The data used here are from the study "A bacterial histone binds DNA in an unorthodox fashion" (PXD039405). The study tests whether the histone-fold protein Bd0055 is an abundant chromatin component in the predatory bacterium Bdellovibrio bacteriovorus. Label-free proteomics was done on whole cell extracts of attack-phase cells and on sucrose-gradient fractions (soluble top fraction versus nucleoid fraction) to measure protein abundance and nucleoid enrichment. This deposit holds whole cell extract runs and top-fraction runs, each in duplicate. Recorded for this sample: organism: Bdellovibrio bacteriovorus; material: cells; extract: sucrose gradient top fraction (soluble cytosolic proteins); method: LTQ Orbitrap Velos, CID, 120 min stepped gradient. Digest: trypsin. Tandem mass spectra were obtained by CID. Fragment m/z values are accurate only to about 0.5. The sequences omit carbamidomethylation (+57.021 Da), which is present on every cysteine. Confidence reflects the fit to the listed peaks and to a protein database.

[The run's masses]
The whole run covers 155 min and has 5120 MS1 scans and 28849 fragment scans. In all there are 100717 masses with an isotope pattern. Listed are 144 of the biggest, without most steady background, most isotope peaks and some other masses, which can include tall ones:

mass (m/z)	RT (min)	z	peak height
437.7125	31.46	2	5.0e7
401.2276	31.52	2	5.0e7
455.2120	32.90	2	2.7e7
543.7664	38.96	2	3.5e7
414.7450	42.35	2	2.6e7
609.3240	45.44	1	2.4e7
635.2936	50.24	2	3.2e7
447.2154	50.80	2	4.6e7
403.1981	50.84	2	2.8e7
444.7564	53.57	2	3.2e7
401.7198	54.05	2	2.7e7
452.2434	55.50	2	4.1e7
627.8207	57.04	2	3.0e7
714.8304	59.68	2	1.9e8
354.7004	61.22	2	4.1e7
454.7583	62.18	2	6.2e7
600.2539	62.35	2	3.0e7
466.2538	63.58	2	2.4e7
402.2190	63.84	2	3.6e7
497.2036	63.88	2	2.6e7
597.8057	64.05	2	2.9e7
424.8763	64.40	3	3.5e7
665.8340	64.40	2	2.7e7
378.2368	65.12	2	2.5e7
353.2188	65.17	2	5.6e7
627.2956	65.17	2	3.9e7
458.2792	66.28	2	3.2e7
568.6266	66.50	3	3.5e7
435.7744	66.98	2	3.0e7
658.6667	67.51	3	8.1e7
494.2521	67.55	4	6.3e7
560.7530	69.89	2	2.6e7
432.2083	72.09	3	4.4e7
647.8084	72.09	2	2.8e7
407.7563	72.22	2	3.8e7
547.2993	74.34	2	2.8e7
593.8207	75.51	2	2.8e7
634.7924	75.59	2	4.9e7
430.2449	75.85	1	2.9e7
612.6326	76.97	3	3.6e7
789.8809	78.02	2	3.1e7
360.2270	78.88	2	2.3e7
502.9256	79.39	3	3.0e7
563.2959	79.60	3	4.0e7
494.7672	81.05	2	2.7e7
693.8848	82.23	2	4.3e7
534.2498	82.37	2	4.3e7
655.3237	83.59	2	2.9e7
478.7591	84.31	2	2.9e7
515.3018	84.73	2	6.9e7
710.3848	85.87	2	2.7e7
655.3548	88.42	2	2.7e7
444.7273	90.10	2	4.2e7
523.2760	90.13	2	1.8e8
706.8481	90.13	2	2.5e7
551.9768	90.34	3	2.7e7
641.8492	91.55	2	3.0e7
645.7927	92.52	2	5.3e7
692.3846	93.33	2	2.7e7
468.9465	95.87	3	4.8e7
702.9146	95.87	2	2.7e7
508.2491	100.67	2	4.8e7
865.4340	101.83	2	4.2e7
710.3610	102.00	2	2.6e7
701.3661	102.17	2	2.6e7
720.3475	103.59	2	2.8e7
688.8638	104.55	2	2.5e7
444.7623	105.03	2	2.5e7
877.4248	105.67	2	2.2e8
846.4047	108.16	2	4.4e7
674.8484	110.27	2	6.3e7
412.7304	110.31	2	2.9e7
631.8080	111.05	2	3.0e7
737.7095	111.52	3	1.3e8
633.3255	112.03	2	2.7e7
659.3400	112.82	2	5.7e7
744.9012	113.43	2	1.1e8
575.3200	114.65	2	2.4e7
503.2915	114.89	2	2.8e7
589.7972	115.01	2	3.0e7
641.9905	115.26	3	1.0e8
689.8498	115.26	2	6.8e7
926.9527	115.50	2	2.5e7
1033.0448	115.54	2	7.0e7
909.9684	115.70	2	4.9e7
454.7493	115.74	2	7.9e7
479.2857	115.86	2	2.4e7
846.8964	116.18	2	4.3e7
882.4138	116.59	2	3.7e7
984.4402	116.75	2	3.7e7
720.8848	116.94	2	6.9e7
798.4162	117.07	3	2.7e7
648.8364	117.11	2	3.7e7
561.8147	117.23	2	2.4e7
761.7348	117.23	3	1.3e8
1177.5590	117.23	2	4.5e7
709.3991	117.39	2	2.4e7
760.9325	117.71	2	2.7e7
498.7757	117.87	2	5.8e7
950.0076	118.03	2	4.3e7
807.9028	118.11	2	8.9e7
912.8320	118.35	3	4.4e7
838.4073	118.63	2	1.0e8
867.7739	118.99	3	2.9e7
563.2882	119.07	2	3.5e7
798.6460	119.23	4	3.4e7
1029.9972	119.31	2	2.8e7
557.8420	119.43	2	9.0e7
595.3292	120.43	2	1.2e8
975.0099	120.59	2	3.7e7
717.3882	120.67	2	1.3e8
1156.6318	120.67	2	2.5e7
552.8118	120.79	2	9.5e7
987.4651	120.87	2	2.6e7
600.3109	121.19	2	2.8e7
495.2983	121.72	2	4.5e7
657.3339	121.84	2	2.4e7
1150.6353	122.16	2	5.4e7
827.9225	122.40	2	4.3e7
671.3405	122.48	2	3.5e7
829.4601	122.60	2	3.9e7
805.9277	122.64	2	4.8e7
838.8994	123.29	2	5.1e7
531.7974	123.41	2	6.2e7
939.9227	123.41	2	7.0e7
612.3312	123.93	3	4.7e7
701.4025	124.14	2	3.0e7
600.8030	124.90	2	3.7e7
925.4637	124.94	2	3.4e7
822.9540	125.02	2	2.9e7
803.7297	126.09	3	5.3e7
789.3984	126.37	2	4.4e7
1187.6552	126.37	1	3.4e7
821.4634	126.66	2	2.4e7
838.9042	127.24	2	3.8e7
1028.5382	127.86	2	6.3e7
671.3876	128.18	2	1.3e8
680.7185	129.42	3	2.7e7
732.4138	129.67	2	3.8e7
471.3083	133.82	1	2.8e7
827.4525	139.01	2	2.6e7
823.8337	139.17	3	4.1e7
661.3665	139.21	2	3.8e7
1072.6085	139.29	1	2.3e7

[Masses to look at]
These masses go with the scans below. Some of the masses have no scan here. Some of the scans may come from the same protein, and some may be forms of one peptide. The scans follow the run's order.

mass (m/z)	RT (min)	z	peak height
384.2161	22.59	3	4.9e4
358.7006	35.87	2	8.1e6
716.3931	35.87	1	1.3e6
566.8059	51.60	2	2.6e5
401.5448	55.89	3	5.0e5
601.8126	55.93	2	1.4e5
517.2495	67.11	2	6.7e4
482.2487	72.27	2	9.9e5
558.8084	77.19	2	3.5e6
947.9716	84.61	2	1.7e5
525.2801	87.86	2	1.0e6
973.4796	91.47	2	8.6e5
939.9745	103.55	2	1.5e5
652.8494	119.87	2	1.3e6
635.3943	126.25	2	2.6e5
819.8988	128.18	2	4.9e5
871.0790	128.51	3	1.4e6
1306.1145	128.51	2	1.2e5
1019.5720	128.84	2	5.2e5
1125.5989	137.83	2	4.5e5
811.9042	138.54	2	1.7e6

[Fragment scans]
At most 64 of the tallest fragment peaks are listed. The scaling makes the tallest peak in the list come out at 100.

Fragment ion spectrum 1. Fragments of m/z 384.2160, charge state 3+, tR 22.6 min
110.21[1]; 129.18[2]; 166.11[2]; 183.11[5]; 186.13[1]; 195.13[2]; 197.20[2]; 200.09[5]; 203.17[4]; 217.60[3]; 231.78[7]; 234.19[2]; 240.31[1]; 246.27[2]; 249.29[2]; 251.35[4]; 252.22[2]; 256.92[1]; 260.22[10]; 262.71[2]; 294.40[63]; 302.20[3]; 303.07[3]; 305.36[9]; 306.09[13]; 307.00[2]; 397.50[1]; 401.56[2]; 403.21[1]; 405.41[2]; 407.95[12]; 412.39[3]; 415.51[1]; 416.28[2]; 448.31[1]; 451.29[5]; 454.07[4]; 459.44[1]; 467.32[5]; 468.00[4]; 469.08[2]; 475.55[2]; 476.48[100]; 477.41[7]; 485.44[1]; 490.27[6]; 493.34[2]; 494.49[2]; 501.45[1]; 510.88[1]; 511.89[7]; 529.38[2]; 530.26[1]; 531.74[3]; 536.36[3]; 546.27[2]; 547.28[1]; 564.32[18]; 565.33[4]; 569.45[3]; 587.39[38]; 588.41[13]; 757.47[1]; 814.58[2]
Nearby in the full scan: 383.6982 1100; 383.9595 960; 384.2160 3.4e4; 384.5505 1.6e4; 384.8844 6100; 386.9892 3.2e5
Candidates, best first: unknown

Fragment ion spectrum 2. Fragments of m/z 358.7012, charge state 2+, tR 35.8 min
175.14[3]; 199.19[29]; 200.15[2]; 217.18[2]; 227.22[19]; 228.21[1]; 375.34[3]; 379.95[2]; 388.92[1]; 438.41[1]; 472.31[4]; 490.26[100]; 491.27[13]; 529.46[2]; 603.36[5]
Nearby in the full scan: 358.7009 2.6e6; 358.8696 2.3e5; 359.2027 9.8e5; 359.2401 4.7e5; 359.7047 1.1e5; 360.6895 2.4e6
Candidates, best first: {"IIGDGNK": "98%"}
From: a variant or close relative of Alkyl hydroperoxide reductase, subunit F (ahpF, Q6MK91)
Assignments: {"490.26": "y5", "603.36": "y6", "227.22": "b2", "472.31": "y5-H2O", "199.19": "a2", "491.27": "y5 isotope"}

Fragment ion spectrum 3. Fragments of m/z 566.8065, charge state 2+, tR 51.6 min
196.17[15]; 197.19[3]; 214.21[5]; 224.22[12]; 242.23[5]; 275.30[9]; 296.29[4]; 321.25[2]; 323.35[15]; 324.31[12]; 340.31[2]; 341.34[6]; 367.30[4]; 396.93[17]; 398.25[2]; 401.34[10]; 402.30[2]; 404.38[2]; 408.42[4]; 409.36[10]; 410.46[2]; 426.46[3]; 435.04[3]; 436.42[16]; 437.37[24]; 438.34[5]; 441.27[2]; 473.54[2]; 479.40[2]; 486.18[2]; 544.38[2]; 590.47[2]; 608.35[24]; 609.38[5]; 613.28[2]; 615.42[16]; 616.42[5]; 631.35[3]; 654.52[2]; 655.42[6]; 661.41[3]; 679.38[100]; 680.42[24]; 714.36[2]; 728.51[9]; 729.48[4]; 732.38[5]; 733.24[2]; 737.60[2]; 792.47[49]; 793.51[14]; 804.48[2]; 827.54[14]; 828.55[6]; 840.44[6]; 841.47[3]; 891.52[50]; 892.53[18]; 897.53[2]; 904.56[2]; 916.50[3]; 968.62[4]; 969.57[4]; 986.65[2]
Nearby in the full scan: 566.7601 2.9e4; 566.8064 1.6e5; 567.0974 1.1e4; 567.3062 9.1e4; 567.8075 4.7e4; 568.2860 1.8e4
Candidates, best first: {"QIVIAM[Oxidation]GEGAK": "99%"}
From: Alkyl hydroperoxide reductase, subunit F (ahpF, Q6MK91)
Assignments: {"275.30": "y3", "404.38": "y4", "608.35": "y6", "679.38": "y7", "792.47": "y8", "396.93": "y8++", "891.52": "y9", "242.23": "b2", "341.34": "b3", "729.48": "b7", "661.41": "y7-H2O", "224.22": "b2-H2O", "323.35": "b3-H2O", "436.42": "b4-H2O", "437.37": "b4-NH3", "654.52": "b6-H2O", "655.42": "b6-NH3", "840.44": "b8-H2O", "897.53": "b9-H2O", "968.62": "b10-H2O", "214.21": "a2", "426.46": "a4", "438.34": "b4-NH3 isotope", "609.38": "y6 isotope", "680.42": "y7 isotope", "793.51": "y8 isotope", "892.53": "y9 isotope"}

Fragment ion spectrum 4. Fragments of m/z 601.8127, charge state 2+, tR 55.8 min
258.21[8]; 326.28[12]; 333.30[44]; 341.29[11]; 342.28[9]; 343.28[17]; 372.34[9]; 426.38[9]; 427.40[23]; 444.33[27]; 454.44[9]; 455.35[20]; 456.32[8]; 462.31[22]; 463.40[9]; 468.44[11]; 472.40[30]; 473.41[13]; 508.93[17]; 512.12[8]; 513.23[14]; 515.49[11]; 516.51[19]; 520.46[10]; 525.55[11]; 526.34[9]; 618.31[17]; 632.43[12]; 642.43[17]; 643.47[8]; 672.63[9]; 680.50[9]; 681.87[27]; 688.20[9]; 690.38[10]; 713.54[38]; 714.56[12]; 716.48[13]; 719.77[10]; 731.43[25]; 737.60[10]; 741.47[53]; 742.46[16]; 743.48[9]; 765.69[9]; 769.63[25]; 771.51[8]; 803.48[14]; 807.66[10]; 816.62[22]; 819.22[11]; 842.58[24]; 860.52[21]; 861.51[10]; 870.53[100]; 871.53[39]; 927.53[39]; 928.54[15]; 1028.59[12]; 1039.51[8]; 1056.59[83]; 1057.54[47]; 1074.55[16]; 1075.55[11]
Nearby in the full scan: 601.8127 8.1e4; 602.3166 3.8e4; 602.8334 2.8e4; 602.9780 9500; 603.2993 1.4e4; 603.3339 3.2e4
Candidates, best first: {"WRELGVEGEK": "99%"}
From: Alkyl hydroperoxide reductase, subunit F (ahpF, Q6MK91)
Assignments: {"333.30": "y3", "462.31": "y4", "618.31": "y6", "731.43": "y7", "860.52": "y8", "508.93": "y9++", "343.28": "b2", "472.40": "b3", "642.43": "b5", "741.47": "b6", "870.53": "b7", "927.53": "b8", "1056.59": "b9", "258.21": "y2-H2O", "326.28": "b2-NH3", "444.33": "a3 or y4-H2O", "463.40": "y4 isotope", "473.41": "b3 isotope", "643.47": "b5 isotope", "742.46": "b6 isotope", "861.51": "y8 isotope", "871.53": "b7 isotope", "928.54": "b8 isotope", "1057.54": "b9 isotope"}

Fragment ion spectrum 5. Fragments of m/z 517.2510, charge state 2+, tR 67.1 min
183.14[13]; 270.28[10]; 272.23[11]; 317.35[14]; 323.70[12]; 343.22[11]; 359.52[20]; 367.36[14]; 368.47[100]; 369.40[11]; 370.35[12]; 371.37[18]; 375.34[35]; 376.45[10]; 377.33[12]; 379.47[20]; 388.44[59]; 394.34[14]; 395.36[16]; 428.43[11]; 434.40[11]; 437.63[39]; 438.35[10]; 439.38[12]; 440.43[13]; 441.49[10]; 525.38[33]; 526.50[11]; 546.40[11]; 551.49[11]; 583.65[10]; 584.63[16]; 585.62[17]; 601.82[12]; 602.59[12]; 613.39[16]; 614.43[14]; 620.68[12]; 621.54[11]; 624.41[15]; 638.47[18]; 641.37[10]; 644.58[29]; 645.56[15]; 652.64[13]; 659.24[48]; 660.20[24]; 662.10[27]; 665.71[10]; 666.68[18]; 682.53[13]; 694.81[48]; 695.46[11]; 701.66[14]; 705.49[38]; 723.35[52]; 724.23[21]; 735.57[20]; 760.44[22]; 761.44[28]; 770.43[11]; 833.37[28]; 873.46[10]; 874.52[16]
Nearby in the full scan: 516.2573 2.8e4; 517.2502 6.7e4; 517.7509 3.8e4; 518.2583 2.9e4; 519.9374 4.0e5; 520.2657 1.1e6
Candidates, best first: unidentified

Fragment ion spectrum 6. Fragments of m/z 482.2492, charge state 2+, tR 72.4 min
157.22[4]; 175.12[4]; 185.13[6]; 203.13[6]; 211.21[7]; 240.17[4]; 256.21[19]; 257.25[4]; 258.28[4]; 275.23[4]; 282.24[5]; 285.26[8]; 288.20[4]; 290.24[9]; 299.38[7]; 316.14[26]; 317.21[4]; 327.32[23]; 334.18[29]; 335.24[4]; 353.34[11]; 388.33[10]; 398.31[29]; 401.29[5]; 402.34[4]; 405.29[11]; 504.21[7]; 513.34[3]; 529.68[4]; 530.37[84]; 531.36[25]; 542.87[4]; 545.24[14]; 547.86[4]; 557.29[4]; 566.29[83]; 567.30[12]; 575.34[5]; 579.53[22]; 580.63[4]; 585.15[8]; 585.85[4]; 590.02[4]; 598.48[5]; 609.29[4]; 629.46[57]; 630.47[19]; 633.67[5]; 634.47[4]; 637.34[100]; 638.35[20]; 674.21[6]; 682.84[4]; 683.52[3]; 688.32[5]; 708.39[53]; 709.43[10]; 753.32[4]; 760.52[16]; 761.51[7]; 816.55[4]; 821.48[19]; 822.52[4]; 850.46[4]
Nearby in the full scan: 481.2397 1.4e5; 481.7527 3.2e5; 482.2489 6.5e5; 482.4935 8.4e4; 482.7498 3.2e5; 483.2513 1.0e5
Candidates, best first: {"AALAAFEDR": "99%"}
From: Alkyl hydroperoxide reductase, subunit F (ahpF, Q6MK91)
Assignments: {"175.12": "y1", "290.24": "y2", "566.29": "y4", "637.34": "y5", "708.39": "y6", "821.48": "y7", "256.21": "b3", "327.32": "b4", "398.31": "b5", "545.24": "b6", "157.22": "y1-H2O", "401.29": "y3-H2O", "567.30": "y4 isotope", "638.35": "y5 isotope", "709.43": "y6 isotope", "822.52": "y7 isotope"}

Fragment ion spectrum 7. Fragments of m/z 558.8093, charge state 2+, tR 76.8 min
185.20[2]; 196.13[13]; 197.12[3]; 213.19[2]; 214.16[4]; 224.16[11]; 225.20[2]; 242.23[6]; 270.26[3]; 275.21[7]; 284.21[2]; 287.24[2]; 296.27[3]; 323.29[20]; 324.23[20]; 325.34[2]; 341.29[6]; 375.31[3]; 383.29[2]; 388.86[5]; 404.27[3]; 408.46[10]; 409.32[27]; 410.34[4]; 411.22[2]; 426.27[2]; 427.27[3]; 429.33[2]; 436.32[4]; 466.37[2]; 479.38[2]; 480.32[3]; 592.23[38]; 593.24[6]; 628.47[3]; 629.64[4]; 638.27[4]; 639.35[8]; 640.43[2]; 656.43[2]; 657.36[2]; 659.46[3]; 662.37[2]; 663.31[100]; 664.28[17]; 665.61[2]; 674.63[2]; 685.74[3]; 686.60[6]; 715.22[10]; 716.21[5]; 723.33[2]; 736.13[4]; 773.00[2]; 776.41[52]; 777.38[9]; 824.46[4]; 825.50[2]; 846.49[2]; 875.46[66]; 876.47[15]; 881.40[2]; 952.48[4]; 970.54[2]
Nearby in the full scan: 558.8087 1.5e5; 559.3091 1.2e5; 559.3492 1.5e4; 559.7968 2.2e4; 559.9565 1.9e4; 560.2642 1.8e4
Against scan 3, this peptide measures about 15.99 Da lighter. Recurring here: scan 3's b2, b3, y3 and y4. Moved by the same mass, divided by the ion's charge: scan 3's y6 to 592.23, y7 to 663.31, y8 to 776.41, y8++ to 388.86, y9 to 875.46.
Candidates, best first: {"QIVIAMGEGAK": "99%"}
From: Alkyl hydroperoxide reductase, subunit F (ahpF, Q6MK91)
Assignments: {"275.21": "y3", "404.27": "y4", "592.23": "y6", "663.31": "y7", "776.41": "y8", "388.86": "y8++", "875.46": "y9", "242.23": "b2", "341.29": "b3", "656.43": "b6", "224.16": "b2-H2O", "436.32": "b4-H2O", "639.35": "b6-NH3", "824.46": "b8-H2O", "881.40": "b9-H2O", "952.48": "b10-H2O", "214.16": "a2", "426.27": "a4", "323.29": "b3-H2O or y7-H2O++", "593.24": "y6 isotope", "640.43": "b6-NH3 isotope", "664.28": "y7 isotope", "777.38": "y8 isotope", "876.47": "y9 isotope"}

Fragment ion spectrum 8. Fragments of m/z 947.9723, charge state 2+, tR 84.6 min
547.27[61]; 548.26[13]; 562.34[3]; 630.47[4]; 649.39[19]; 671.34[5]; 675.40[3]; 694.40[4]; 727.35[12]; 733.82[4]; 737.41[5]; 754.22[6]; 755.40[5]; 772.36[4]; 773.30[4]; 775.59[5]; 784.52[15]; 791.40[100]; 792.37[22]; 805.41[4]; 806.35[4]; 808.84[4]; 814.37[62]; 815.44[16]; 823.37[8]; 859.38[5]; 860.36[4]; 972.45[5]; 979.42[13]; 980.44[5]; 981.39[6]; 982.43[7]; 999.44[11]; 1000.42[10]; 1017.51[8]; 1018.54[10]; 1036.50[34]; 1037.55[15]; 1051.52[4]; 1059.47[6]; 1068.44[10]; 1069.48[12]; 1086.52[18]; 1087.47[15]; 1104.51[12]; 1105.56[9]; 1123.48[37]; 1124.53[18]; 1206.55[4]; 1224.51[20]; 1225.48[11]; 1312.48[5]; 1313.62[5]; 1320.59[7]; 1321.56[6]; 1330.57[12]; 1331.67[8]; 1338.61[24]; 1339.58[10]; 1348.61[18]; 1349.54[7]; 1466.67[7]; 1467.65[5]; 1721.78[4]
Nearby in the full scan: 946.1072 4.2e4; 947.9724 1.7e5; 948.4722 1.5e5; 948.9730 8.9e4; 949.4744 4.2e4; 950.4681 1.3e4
Candidates, best first: {"ITLTQNTSGTSPM[Oxidation]PQFR": "99%"}
From: Alkyl hydroperoxide reductase, subunit F (ahpF, Q6MK91)
Assignments: {"547.27": "y4", "694.40": "y5", "791.40": "y6", "979.42": "y8", "1036.50": "y9", "1123.48": "y10", "562.34": "y10++", "1224.51": "y11", "1338.61": "y12", "1466.67": "y13", "733.82": "y13++", "784.52": "y14++", "671.34": "b6", "772.36": "b7", "859.38": "b8", "1017.51": "b10", "1104.51": "b11", "1348.61": "b13", "1018.54": "y9-H2O", "1206.55": "y11-H2O", "999.44": "b10-H2O", "1086.52": "b11-H2O", "1330.57": "b13-H2O", "548.26": "y4 isotope", "792.37": "y6 isotope", "980.44": "y8 isotope", "1037.55": "y9 isotope", "1105.56": "b11 isotope", "1124.53": "y10 isotope", "1225.48": "y11 isotope", "1331.67": "b13-H2O isotope", "1339.58": "y12 isotope", "1349.54": "b13 isotope", "1467.65": "y13 isotope"}

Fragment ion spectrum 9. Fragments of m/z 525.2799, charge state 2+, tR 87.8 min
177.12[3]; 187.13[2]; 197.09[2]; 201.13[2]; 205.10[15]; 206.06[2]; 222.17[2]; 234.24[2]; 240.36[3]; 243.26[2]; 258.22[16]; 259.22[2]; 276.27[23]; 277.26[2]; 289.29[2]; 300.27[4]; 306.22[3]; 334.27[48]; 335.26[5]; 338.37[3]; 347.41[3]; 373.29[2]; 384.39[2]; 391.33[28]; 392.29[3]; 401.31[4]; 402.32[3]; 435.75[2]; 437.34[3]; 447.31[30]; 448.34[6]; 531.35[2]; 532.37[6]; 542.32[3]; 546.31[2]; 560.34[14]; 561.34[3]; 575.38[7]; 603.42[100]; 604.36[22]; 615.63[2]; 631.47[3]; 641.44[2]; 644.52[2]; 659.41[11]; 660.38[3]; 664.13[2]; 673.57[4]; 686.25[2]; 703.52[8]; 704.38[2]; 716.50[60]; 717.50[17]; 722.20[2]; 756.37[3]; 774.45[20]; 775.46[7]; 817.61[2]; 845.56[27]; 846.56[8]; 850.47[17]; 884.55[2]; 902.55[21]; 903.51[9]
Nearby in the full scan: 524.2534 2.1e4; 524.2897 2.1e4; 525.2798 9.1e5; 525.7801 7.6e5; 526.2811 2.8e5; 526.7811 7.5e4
Candidates, best first: {"FGEIIVDEK": "99%"}
From: Alkyl hydroperoxide reductase, subunit F (ahpF, Q6MK91)
Assignments: {"276.27": "y2", "391.33": "y3", "603.42": "y5", "716.50": "y6", "845.56": "y7", "902.55": "y8", "205.10": "b2", "334.27": "b3", "447.31": "b4", "560.34": "b5", "659.41": "b6", "774.45": "b7", "258.22": "y2-H2O", "187.13": "b2-H2O", "542.32": "b5-H2O", "641.44": "b6-H2O", "756.37": "b7-H2O", "177.12": "a2", "306.22": "a3", "532.37": "a5", "631.47": "a6", "392.29": "y3 isotope", "448.34": "b4 isotope", "561.34": "b5 isotope", "604.36": "y5 isotope", "660.38": "b6 isotope", "717.50": "y6 isotope", "775.46": "b7 isotope", "846.56": "y7 isotope"}

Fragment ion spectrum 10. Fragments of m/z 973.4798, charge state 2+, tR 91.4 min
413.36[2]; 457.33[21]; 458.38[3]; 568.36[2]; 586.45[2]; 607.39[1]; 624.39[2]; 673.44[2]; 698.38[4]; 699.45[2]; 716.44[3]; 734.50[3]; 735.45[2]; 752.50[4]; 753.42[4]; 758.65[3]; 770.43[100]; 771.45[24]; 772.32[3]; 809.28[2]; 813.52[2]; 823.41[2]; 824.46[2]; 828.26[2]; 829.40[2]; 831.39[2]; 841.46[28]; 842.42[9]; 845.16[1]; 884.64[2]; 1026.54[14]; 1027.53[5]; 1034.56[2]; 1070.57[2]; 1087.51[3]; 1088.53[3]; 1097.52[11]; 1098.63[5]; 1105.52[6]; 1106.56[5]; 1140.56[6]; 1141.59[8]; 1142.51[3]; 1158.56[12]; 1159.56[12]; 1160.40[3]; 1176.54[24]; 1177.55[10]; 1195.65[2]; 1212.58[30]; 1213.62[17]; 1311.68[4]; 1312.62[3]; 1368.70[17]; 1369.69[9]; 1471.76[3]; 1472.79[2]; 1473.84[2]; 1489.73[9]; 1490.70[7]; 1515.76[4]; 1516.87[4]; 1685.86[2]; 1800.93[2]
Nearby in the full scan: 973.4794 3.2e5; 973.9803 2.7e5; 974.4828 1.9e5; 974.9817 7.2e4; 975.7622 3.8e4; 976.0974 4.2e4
Candidates, best first: {"LESTFGVDANAAPSEPVNK": "99%"}
From: Alkyl hydroperoxide reductase, subunit F (ahpF, Q6MK91)
Assignments: {"457.33": "y4", "673.44": "y6", "770.43": "y7", "841.46": "y8", "1026.54": "y10", "1097.52": "y11", "1212.58": "y12", "1311.68": "y13", "1368.70": "y14", "1515.76": "y15", "758.65": "y15++", "734.50": "b7", "1034.56": "b10", "1105.52": "b11", "1176.54": "b12", "1489.73": "b15", "568.36": "y5-H2O", "752.50": "y7-H2O", "753.42": "y7-NH3", "823.41": "y8-H2O", "824.46": "y8-NH3", "1195.65": "y12-NH3", "716.44": "b7-H2O", "831.39": "b8-H2O", "1087.51": "b11-H2O", "1088.53": "b11-NH3", "1158.56": "b12-H2O", "1159.56": "b12-NH3", "1471.76": "b15-H2O", "458.38": "y4 isotope", "735.45": "b7 isotope", "771.45": "y7 isotope", "842.42": "y8 isotope", "1027.53": "y10 isotope", "1098.63": "y11 isotope", "1106.56": "b11 isotope", "1160.40": "b12-NH3 isotope", "1177.55": "b12 isotope", "1213.62": "y12 isotope", "1312.62": "y13 isotope", "1369.69": "y14 isotope", "1490.70": "b15 isotope", "1516.87": "y15 isotope"}

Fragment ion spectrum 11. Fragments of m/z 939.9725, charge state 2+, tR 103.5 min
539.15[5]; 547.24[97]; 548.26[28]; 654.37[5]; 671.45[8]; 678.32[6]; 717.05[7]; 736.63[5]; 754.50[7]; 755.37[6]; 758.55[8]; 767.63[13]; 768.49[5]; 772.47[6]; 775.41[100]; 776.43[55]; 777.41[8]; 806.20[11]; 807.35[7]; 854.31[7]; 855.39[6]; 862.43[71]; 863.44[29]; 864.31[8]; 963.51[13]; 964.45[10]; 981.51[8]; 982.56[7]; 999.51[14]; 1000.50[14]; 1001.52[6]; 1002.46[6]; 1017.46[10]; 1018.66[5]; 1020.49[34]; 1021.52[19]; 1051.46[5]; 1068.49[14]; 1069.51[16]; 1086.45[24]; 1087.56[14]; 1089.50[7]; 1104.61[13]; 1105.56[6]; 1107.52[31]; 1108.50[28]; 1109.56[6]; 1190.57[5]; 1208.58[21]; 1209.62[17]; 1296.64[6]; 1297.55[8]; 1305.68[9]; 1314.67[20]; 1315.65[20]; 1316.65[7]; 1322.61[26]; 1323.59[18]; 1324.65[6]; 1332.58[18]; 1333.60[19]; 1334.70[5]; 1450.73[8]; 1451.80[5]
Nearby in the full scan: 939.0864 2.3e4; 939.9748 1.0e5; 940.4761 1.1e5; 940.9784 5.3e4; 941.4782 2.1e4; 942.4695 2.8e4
Compared with scan 8, this peptide measures about 16.00 Da lighter. The peaks in common include scan 8's b6, b7, b10, b11 and y4. Moved by the same mass: scan 8's b13 to 1332.58, y5 to 678.32, y6 to 775.41, y8 to 963.51, y9 to 1020.49.
Candidates, best first: {"ITLTQNTSGTSPMPQFR": "99%"}
From: Alkyl hydroperoxide reductase, subunit F (ahpF, Q6MK91)
Assignments: {"547.24": "y4", "678.32": "y5", "775.41": "y6", "862.43": "y7", "963.51": "y8", "1020.49": "y9", "1107.52": "y10", "1208.58": "y11", "1322.61": "y12", "1450.73": "y13", "671.45": "b6", "772.47": "b7", "1017.46": "b10", "1104.61": "b11", "1332.58": "b13", "1089.50": "y10-H2O", "1190.57": "y11-H2O", "1305.68": "y12-NH3", "654.37": "b6-NH3", "754.50": "b7-H2O", "999.51": "b10-H2O", "1000.50": "b10-NH3", "1086.45": "b11-H2O", "1314.67": "b13-H2O", "548.26": "y4 isotope", "776.43": "y6 isotope", "863.44": "y7 isotope", "1001.52": "b10-NH3 isotope", "1018.66": "b10 isotope", "1021.52": "y9 isotope", "1105.56": "b11 isotope", "1209.62": "y11 isotope", "1323.59": "y12 isotope", "1451.80": "y13 isotope"}

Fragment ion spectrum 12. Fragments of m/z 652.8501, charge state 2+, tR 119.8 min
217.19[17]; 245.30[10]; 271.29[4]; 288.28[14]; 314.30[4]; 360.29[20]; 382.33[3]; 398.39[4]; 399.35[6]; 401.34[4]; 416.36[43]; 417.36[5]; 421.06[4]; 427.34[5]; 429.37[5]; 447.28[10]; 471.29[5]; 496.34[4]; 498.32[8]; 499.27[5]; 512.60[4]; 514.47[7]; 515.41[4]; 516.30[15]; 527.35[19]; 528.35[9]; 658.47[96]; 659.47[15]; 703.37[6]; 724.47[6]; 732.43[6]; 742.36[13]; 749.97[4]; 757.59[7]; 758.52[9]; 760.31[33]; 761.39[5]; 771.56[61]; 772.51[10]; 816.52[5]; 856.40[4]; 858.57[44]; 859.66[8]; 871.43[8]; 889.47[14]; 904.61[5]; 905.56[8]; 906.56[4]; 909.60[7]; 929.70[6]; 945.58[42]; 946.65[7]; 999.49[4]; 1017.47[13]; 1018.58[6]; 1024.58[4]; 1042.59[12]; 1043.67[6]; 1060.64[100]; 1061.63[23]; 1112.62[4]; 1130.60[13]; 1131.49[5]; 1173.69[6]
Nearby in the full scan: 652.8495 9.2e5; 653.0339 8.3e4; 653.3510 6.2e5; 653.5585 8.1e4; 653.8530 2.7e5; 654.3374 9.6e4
Candidates, best first: {"MLDSSLLEQLR": "99%"}
From: Alkyl hydroperoxide reductase, subunit F (ahpF, Q6MK91)
Assignments: {"288.28": "y2", "416.36": "y3", "658.47": "y5", "771.56": "y6", "858.57": "y7", "945.58": "y8", "1060.64": "y9", "1173.69": "y10", "245.30": "b2", "360.29": "b3", "447.28": "b4", "760.31": "b7", "889.47": "b8", "1017.47": "b9", "1130.60": "b10", "271.29": "y2-NH3", "398.39": "y3-H2O", "399.35": "y3-NH3", "527.35": "y4-H2O", "1042.59": "y9-H2O", "429.37": "b4-H2O", "516.30": "b5-H2O", "742.36": "b7-H2O", "871.43": "b8-H2O", "999.49": "b9-H2O", "1112.62": "b10-H2O", "217.19": "a2", "732.43": "a7", "417.36": "y3 isotope", "659.47": "y5 isotope", "761.39": "b7 isotope", "772.51": "y6 isotope", "859.66": "y7 isotope", "946.65": "y8 isotope", "1018.58": "b9 isotope", "1061.63": "y9 isotope", "1131.49": "b10 isotope"}

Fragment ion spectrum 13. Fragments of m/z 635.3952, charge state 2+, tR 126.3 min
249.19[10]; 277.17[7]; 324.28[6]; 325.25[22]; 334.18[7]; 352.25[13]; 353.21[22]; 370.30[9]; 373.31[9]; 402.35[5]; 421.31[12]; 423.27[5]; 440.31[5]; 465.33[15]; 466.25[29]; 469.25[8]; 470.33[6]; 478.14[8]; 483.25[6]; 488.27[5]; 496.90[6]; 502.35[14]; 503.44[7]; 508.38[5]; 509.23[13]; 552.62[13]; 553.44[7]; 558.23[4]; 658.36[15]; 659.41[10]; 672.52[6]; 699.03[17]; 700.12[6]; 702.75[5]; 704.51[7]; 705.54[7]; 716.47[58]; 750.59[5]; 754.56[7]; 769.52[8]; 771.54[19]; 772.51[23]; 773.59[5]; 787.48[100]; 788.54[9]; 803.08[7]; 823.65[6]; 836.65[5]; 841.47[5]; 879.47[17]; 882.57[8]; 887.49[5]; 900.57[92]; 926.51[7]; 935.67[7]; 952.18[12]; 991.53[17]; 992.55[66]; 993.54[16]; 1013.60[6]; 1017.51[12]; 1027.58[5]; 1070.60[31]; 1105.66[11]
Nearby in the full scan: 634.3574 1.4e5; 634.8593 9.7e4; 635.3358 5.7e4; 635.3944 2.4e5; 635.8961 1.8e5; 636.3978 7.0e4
Candidates, best first: {"QAGILATIELLK": "99%"}
From: Endonuclease III (nth, Q6MQ89)
Assignments: {"373.31": "y3", "502.35": "y4", "716.47": "y6", "787.48": "y7", "900.57": "y8", "1013.60": "y9", "1070.60": "y10", "370.30": "b4", "483.25": "b5", "769.52": "y7-H2O", "882.57": "y8-H2O", "352.25": "b4-H2O", "353.21": "b4-NH3", "465.33": "b5-H2O", "466.25": "b5-NH3", "750.59": "b8-H2O", "879.47": "b9-H2O", "992.55": "b10-H2O", "1105.66": "b11-H2O", "788.54": "y7 isotope"}

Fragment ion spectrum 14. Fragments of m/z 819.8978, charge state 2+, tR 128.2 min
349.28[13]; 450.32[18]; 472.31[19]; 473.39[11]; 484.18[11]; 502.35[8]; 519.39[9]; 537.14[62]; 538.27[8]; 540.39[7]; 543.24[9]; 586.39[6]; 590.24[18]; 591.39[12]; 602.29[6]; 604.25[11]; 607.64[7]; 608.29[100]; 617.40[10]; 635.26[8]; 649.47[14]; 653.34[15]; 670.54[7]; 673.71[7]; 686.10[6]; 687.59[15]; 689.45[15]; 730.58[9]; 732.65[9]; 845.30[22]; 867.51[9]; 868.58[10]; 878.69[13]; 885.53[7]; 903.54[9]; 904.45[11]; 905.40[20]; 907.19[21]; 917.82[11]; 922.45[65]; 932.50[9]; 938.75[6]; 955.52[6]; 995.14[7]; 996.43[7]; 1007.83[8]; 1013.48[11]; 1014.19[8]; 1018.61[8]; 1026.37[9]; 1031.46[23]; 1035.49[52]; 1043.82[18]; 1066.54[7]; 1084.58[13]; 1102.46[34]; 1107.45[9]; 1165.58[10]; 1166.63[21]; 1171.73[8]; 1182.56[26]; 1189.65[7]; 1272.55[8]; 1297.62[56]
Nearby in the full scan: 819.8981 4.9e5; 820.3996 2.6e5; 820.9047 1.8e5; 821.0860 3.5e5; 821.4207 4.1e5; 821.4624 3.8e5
Candidates, best first: {"DLLDM[Oxidation]LQSVASTSDK": "99%"}
From: Alkyl hydroperoxide reductase, subunit F (ahpF, Q6MK91)
Assignments: {"349.28": "y3", "450.32": "y4", "537.14": "y5", "608.29": "y6", "922.45": "y9", "1035.49": "y10", "1182.56": "y11", "1297.62": "y12", "649.47": "y12++", "604.25": "b5", "845.30": "b7", "932.50": "b8", "1031.46": "b9", "1102.46": "b10", "1189.65": "b11", "590.24": "y6-H2O", "905.40": "y9-NH3", "586.39": "b5-H2O", "1013.48": "b9-H2O", "1084.58": "b10-H2O", "1272.55": "b12-H2O", "904.45": "y9-H2O or a8", "538.27": "y5 isotope"}

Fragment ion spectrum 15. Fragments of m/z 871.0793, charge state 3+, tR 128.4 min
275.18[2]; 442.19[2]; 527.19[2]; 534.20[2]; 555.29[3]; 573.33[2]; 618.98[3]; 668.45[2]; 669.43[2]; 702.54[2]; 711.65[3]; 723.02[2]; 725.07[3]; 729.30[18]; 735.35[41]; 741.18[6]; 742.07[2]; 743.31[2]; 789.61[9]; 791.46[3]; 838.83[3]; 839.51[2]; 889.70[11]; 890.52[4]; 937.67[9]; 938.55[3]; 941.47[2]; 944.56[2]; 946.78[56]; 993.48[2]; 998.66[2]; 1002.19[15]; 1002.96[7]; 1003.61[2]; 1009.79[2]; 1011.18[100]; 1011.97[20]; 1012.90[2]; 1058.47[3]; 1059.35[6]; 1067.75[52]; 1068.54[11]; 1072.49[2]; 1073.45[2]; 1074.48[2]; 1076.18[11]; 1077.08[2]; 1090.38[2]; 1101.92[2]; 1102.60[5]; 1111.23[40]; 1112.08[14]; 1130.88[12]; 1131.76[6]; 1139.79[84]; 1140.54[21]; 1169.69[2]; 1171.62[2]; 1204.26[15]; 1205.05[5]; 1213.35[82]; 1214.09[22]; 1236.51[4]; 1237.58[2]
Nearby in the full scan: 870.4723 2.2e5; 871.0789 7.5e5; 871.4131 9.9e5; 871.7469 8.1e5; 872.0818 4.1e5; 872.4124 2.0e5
Candidates, best first: {"SVFGSLENTVELVYENSSHEDQK": "99%"}
From: Alkyl hydroperoxide reductase, subunit F (ahpF, Q6MK91)
Assignments: {"743.31": "y6", "1236.51": "y10", "618.98": "y10++", "725.07": "y12++", "789.61": "y13++", "838.83": "y14++", "889.70": "y15++", "946.78": "y16++", "1011.18": "y17++", "1067.75": "y18++", "1111.23": "y19++", "741.18": "y19+++", "1139.79": "y20++", "1213.35": "y21++", "937.67": "y16-H2O++", "1002.19": "y17-H2O++", "1058.47": "y18-H2O++", "1204.26": "y21-H2O++", "1130.88": "y20-H2O++ or y20-NH3++", "1237.58": "y10 isotope"}

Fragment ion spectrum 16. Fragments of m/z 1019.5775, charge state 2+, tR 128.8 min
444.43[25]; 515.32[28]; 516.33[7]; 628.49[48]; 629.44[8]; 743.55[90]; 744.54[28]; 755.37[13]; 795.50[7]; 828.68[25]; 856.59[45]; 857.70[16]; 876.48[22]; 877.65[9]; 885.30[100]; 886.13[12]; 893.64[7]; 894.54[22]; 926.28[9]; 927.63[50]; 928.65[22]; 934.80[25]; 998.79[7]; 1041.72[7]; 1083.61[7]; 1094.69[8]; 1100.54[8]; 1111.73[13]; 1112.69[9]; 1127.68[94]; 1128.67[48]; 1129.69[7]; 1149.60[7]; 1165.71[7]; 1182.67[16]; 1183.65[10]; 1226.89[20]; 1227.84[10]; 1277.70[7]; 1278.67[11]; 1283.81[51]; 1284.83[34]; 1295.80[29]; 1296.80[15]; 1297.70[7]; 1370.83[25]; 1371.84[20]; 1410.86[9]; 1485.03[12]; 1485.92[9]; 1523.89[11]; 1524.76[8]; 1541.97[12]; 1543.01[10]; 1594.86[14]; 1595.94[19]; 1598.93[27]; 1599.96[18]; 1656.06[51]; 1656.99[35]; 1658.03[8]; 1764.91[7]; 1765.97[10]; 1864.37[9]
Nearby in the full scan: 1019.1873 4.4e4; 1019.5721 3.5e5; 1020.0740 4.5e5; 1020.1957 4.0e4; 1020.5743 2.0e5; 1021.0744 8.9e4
Candidates, best first: {"VAVIGGGNSGVEAAIDLAGIVR": "90%"}
From: Alkyl hydroperoxide reductase, subunit F (ahpF, Q6MK91)
Assignments: {"444.43": "y4", "515.32": "y5", "628.49": "y6", "743.55": "y7", "856.59": "y8", "927.63": "y9", "998.79": "y10", "1127.68": "y11", "1226.89": "y12", "1283.81": "y13", "1370.83": "y14", "1485.03": "y15", "1541.97": "y16", "1598.93": "y17", "1656.06": "y18", "828.68": "y18++", "885.30": "y19++", "934.80": "y20++", "755.37": "b9", "1111.73": "b13", "1182.67": "b14", "1295.80": "b15", "1410.86": "b16", "1523.89": "b17", "1594.86": "b18", "1764.91": "b20", "795.50": "b10-NH3", "893.64": "b11-H2O", "894.54": "b11-NH3", "1094.69": "b13-NH3", "1165.71": "b14-NH3", "1277.70": "b15-H2O", "1278.67": "b15-NH3", "1083.61": "a13", "516.33": "y5 isotope", "629.44": "y6 isotope", "744.54": "y7 isotope", "857.70": "y8 isotope", "928.65": "y9 isotope", "1112.69": "b13 isotope", "1128.67": "y11 isotope", "1183.65": "b14 isotope", "1227.84": "y12 isotope", "1284.83": "y13 isotope", "1296.80": "b15 isotope", "1371.84": "y14 isotope", "1485.92": "y15 isotope", "1524.76": "b17 isotope", "1543.01": "y16 isotope", "1599.96": "y17 isotope", "1656.99": "y18 isotope"}

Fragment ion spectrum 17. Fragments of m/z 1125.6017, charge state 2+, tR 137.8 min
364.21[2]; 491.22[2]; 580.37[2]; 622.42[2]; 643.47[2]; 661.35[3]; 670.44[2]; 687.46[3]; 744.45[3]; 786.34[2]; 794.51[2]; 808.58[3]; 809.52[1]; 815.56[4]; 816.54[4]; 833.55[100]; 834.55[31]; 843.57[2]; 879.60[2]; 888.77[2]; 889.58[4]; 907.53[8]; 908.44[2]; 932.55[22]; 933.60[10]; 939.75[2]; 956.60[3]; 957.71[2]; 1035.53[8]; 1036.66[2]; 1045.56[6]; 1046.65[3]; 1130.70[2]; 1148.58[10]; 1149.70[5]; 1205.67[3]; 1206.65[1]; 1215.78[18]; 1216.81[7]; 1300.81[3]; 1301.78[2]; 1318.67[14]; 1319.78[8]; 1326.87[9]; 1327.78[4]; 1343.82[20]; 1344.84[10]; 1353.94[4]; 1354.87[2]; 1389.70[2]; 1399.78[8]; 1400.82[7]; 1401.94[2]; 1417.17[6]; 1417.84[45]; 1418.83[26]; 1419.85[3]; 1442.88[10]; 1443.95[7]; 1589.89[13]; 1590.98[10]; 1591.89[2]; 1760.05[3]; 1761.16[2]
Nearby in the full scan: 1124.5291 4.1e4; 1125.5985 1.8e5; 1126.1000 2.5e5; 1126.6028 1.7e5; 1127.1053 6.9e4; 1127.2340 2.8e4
Candidates, best first: {"M[Oxidation]DLDGIFVQIGLVPNSQFLK": "99%"}
From: Alkyl hydroperoxide reductase, subunit F (ahpF, Q6MK91)
Assignments: {"622.42": "y5", "833.55": "y7", "932.55": "y8", "1045.56": "y9", "1215.78": "y11", "1343.82": "y12", "1442.88": "y13", "1589.89": "y14", "1760.05": "y16", "491.22": "b4", "661.35": "b6", "808.58": "b7", "907.53": "b8", "1035.53": "b9", "1148.58": "b10", "1205.67": "b11", "1318.67": "b12", "1417.84": "b13", "815.56": "y7-H2O", "816.54": "y7-NH3", "1326.87": "y12-NH3", "889.58": "b8-H2O", "1300.81": "b12-H2O", "1399.78": "b13-H2O", "1389.70": "a13", "809.52": "b7 isotope", "834.55": "y7 isotope", "908.44": "b8 isotope", "933.60": "y8 isotope", "1036.66": "b9 isotope", "1046.65": "y9 isotope", "1149.70": "b10 isotope", "1206.65": "b11 isotope", "1216.81": "y11 isotope", "1319.78": "b12 isotope", "1327.78": "y12-NH3 isotope", "1344.84": "y12 isotope", "1418.83": "b13 isotope", "1443.95": "y13 isotope", "1590.98": "y14 isotope", "1761.16": "y16 isotope"}

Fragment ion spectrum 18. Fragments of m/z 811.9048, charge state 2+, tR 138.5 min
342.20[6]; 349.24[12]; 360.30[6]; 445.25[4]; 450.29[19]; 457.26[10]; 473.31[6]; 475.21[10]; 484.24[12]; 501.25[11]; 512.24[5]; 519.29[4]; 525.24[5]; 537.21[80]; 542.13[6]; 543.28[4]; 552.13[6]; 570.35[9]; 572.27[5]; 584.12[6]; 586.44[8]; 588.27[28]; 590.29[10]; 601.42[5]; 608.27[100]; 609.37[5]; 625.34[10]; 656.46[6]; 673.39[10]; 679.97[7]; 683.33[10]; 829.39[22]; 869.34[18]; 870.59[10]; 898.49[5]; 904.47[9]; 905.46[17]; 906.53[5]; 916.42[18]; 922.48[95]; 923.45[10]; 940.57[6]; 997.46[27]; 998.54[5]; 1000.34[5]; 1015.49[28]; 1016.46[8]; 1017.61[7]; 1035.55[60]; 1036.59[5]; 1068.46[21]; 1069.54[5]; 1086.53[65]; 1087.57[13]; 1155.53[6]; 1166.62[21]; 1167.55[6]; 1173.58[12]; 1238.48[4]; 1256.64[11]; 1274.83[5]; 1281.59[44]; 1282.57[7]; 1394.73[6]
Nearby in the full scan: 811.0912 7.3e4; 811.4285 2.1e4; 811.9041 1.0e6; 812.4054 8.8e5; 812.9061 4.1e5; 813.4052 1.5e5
Relative to scan 14, the neutral mass is about 15.99 Da lighter. The peaks in common include scan 14's y3, y4, y5, y6, y9 and y10. Moved by the same mass: scan 14's b5 to 588.27, b7 to 829.39, b8 to 916.42, b9 to 1015.49, b10 to 1086.53.
Candidates, best first: {"DLLDMLQSVASTSDK": "99%"}
From: Alkyl hydroperoxide reductase, subunit F (ahpF, Q6MK91)
Assignments: {"349.24": "y3", "450.29": "y4", "537.21": "y5", "608.27": "y6", "922.48": "y9", "1035.55": "y10", "1166.62": "y11", "1281.59": "y12", "1394.73": "y13", "342.20": "b3", "457.26": "b4", "588.27": "b5", "829.39": "b7", "916.42": "b8", "1015.49": "b9", "1086.53": "b10", "1173.58": "b11", "519.29": "y5-H2O", "590.29": "y6-H2O", "904.47": "y9-H2O", "905.46": "y9-NH3", "570.35": "b5-H2O", "683.33": "b6-H2O", "898.49": "b8-H2O", "997.46": "b9-H2O", "1068.46": "b10-H2O", "1155.53": "b11-H2O", "1256.64": "b12-H2O", "673.39": "a6", "609.37": "y6 isotope", "906.53": "y9-NH3 isotope", "923.45": "y9 isotope", "1016.46": "b9 isotope", "1036.59": "y10 isotope", "1087.57": "b10 isotope", "1167.55": "y11 isotope", "1282.57": "y12 isotope"}

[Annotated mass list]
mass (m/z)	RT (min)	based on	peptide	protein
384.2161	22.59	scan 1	unknown	-
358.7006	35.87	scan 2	IIGDGNK	a variant or close relative of ahpF
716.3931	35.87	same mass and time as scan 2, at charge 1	IIGDGNK	a variant or close relative of ahpF
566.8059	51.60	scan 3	QIVIAM[Oxidation]GEGAK	ahpF
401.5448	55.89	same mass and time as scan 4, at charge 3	WRELGVEGEK	ahpF
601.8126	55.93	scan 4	WRELGVEGEK	ahpF
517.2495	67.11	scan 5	unknown	-
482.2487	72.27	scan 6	AALAAFEDR	ahpF
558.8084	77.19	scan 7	QIVIAMGEGAK	ahpF
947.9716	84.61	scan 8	ITLTQNTSGTSPM[Oxidation]PQFR	ahpF
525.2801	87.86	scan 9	FGEIIVDEK	ahpF
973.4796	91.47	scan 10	LESTFGVDANAAPSEPVNK	ahpF
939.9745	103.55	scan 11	ITLTQNTSGTSPMPQFR	ahpF
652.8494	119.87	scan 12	MLDSSLLEQLR	ahpF
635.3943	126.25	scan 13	QAGILATIELLK	nth
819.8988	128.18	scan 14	DLLDM[Oxidation]LQSVASTSDK	ahpF
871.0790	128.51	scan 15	SVFGSLENTVELVYENSSHEDQK	ahpF
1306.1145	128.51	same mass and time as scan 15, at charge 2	SVFGSLENTVELVYENSSHEDQK	ahpF
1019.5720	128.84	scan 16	VAVIGGGNSGVEAAIDLAGIVR	ahpF
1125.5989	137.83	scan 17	M[Oxidation]DLDGIFVQIGLVPNSQFLK	ahpF
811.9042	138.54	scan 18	DLLDMLQSVASTSDK	ahpF

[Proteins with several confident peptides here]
- Scans 2, 3, 4, 6, 7, 8, 9, 10, 11, 12, 14, 15, 16, 17 and 18: 12 peptides of Alkyl hydroperoxide reductase, subunit F (ahpF, Q6MK91) or of its close relatives.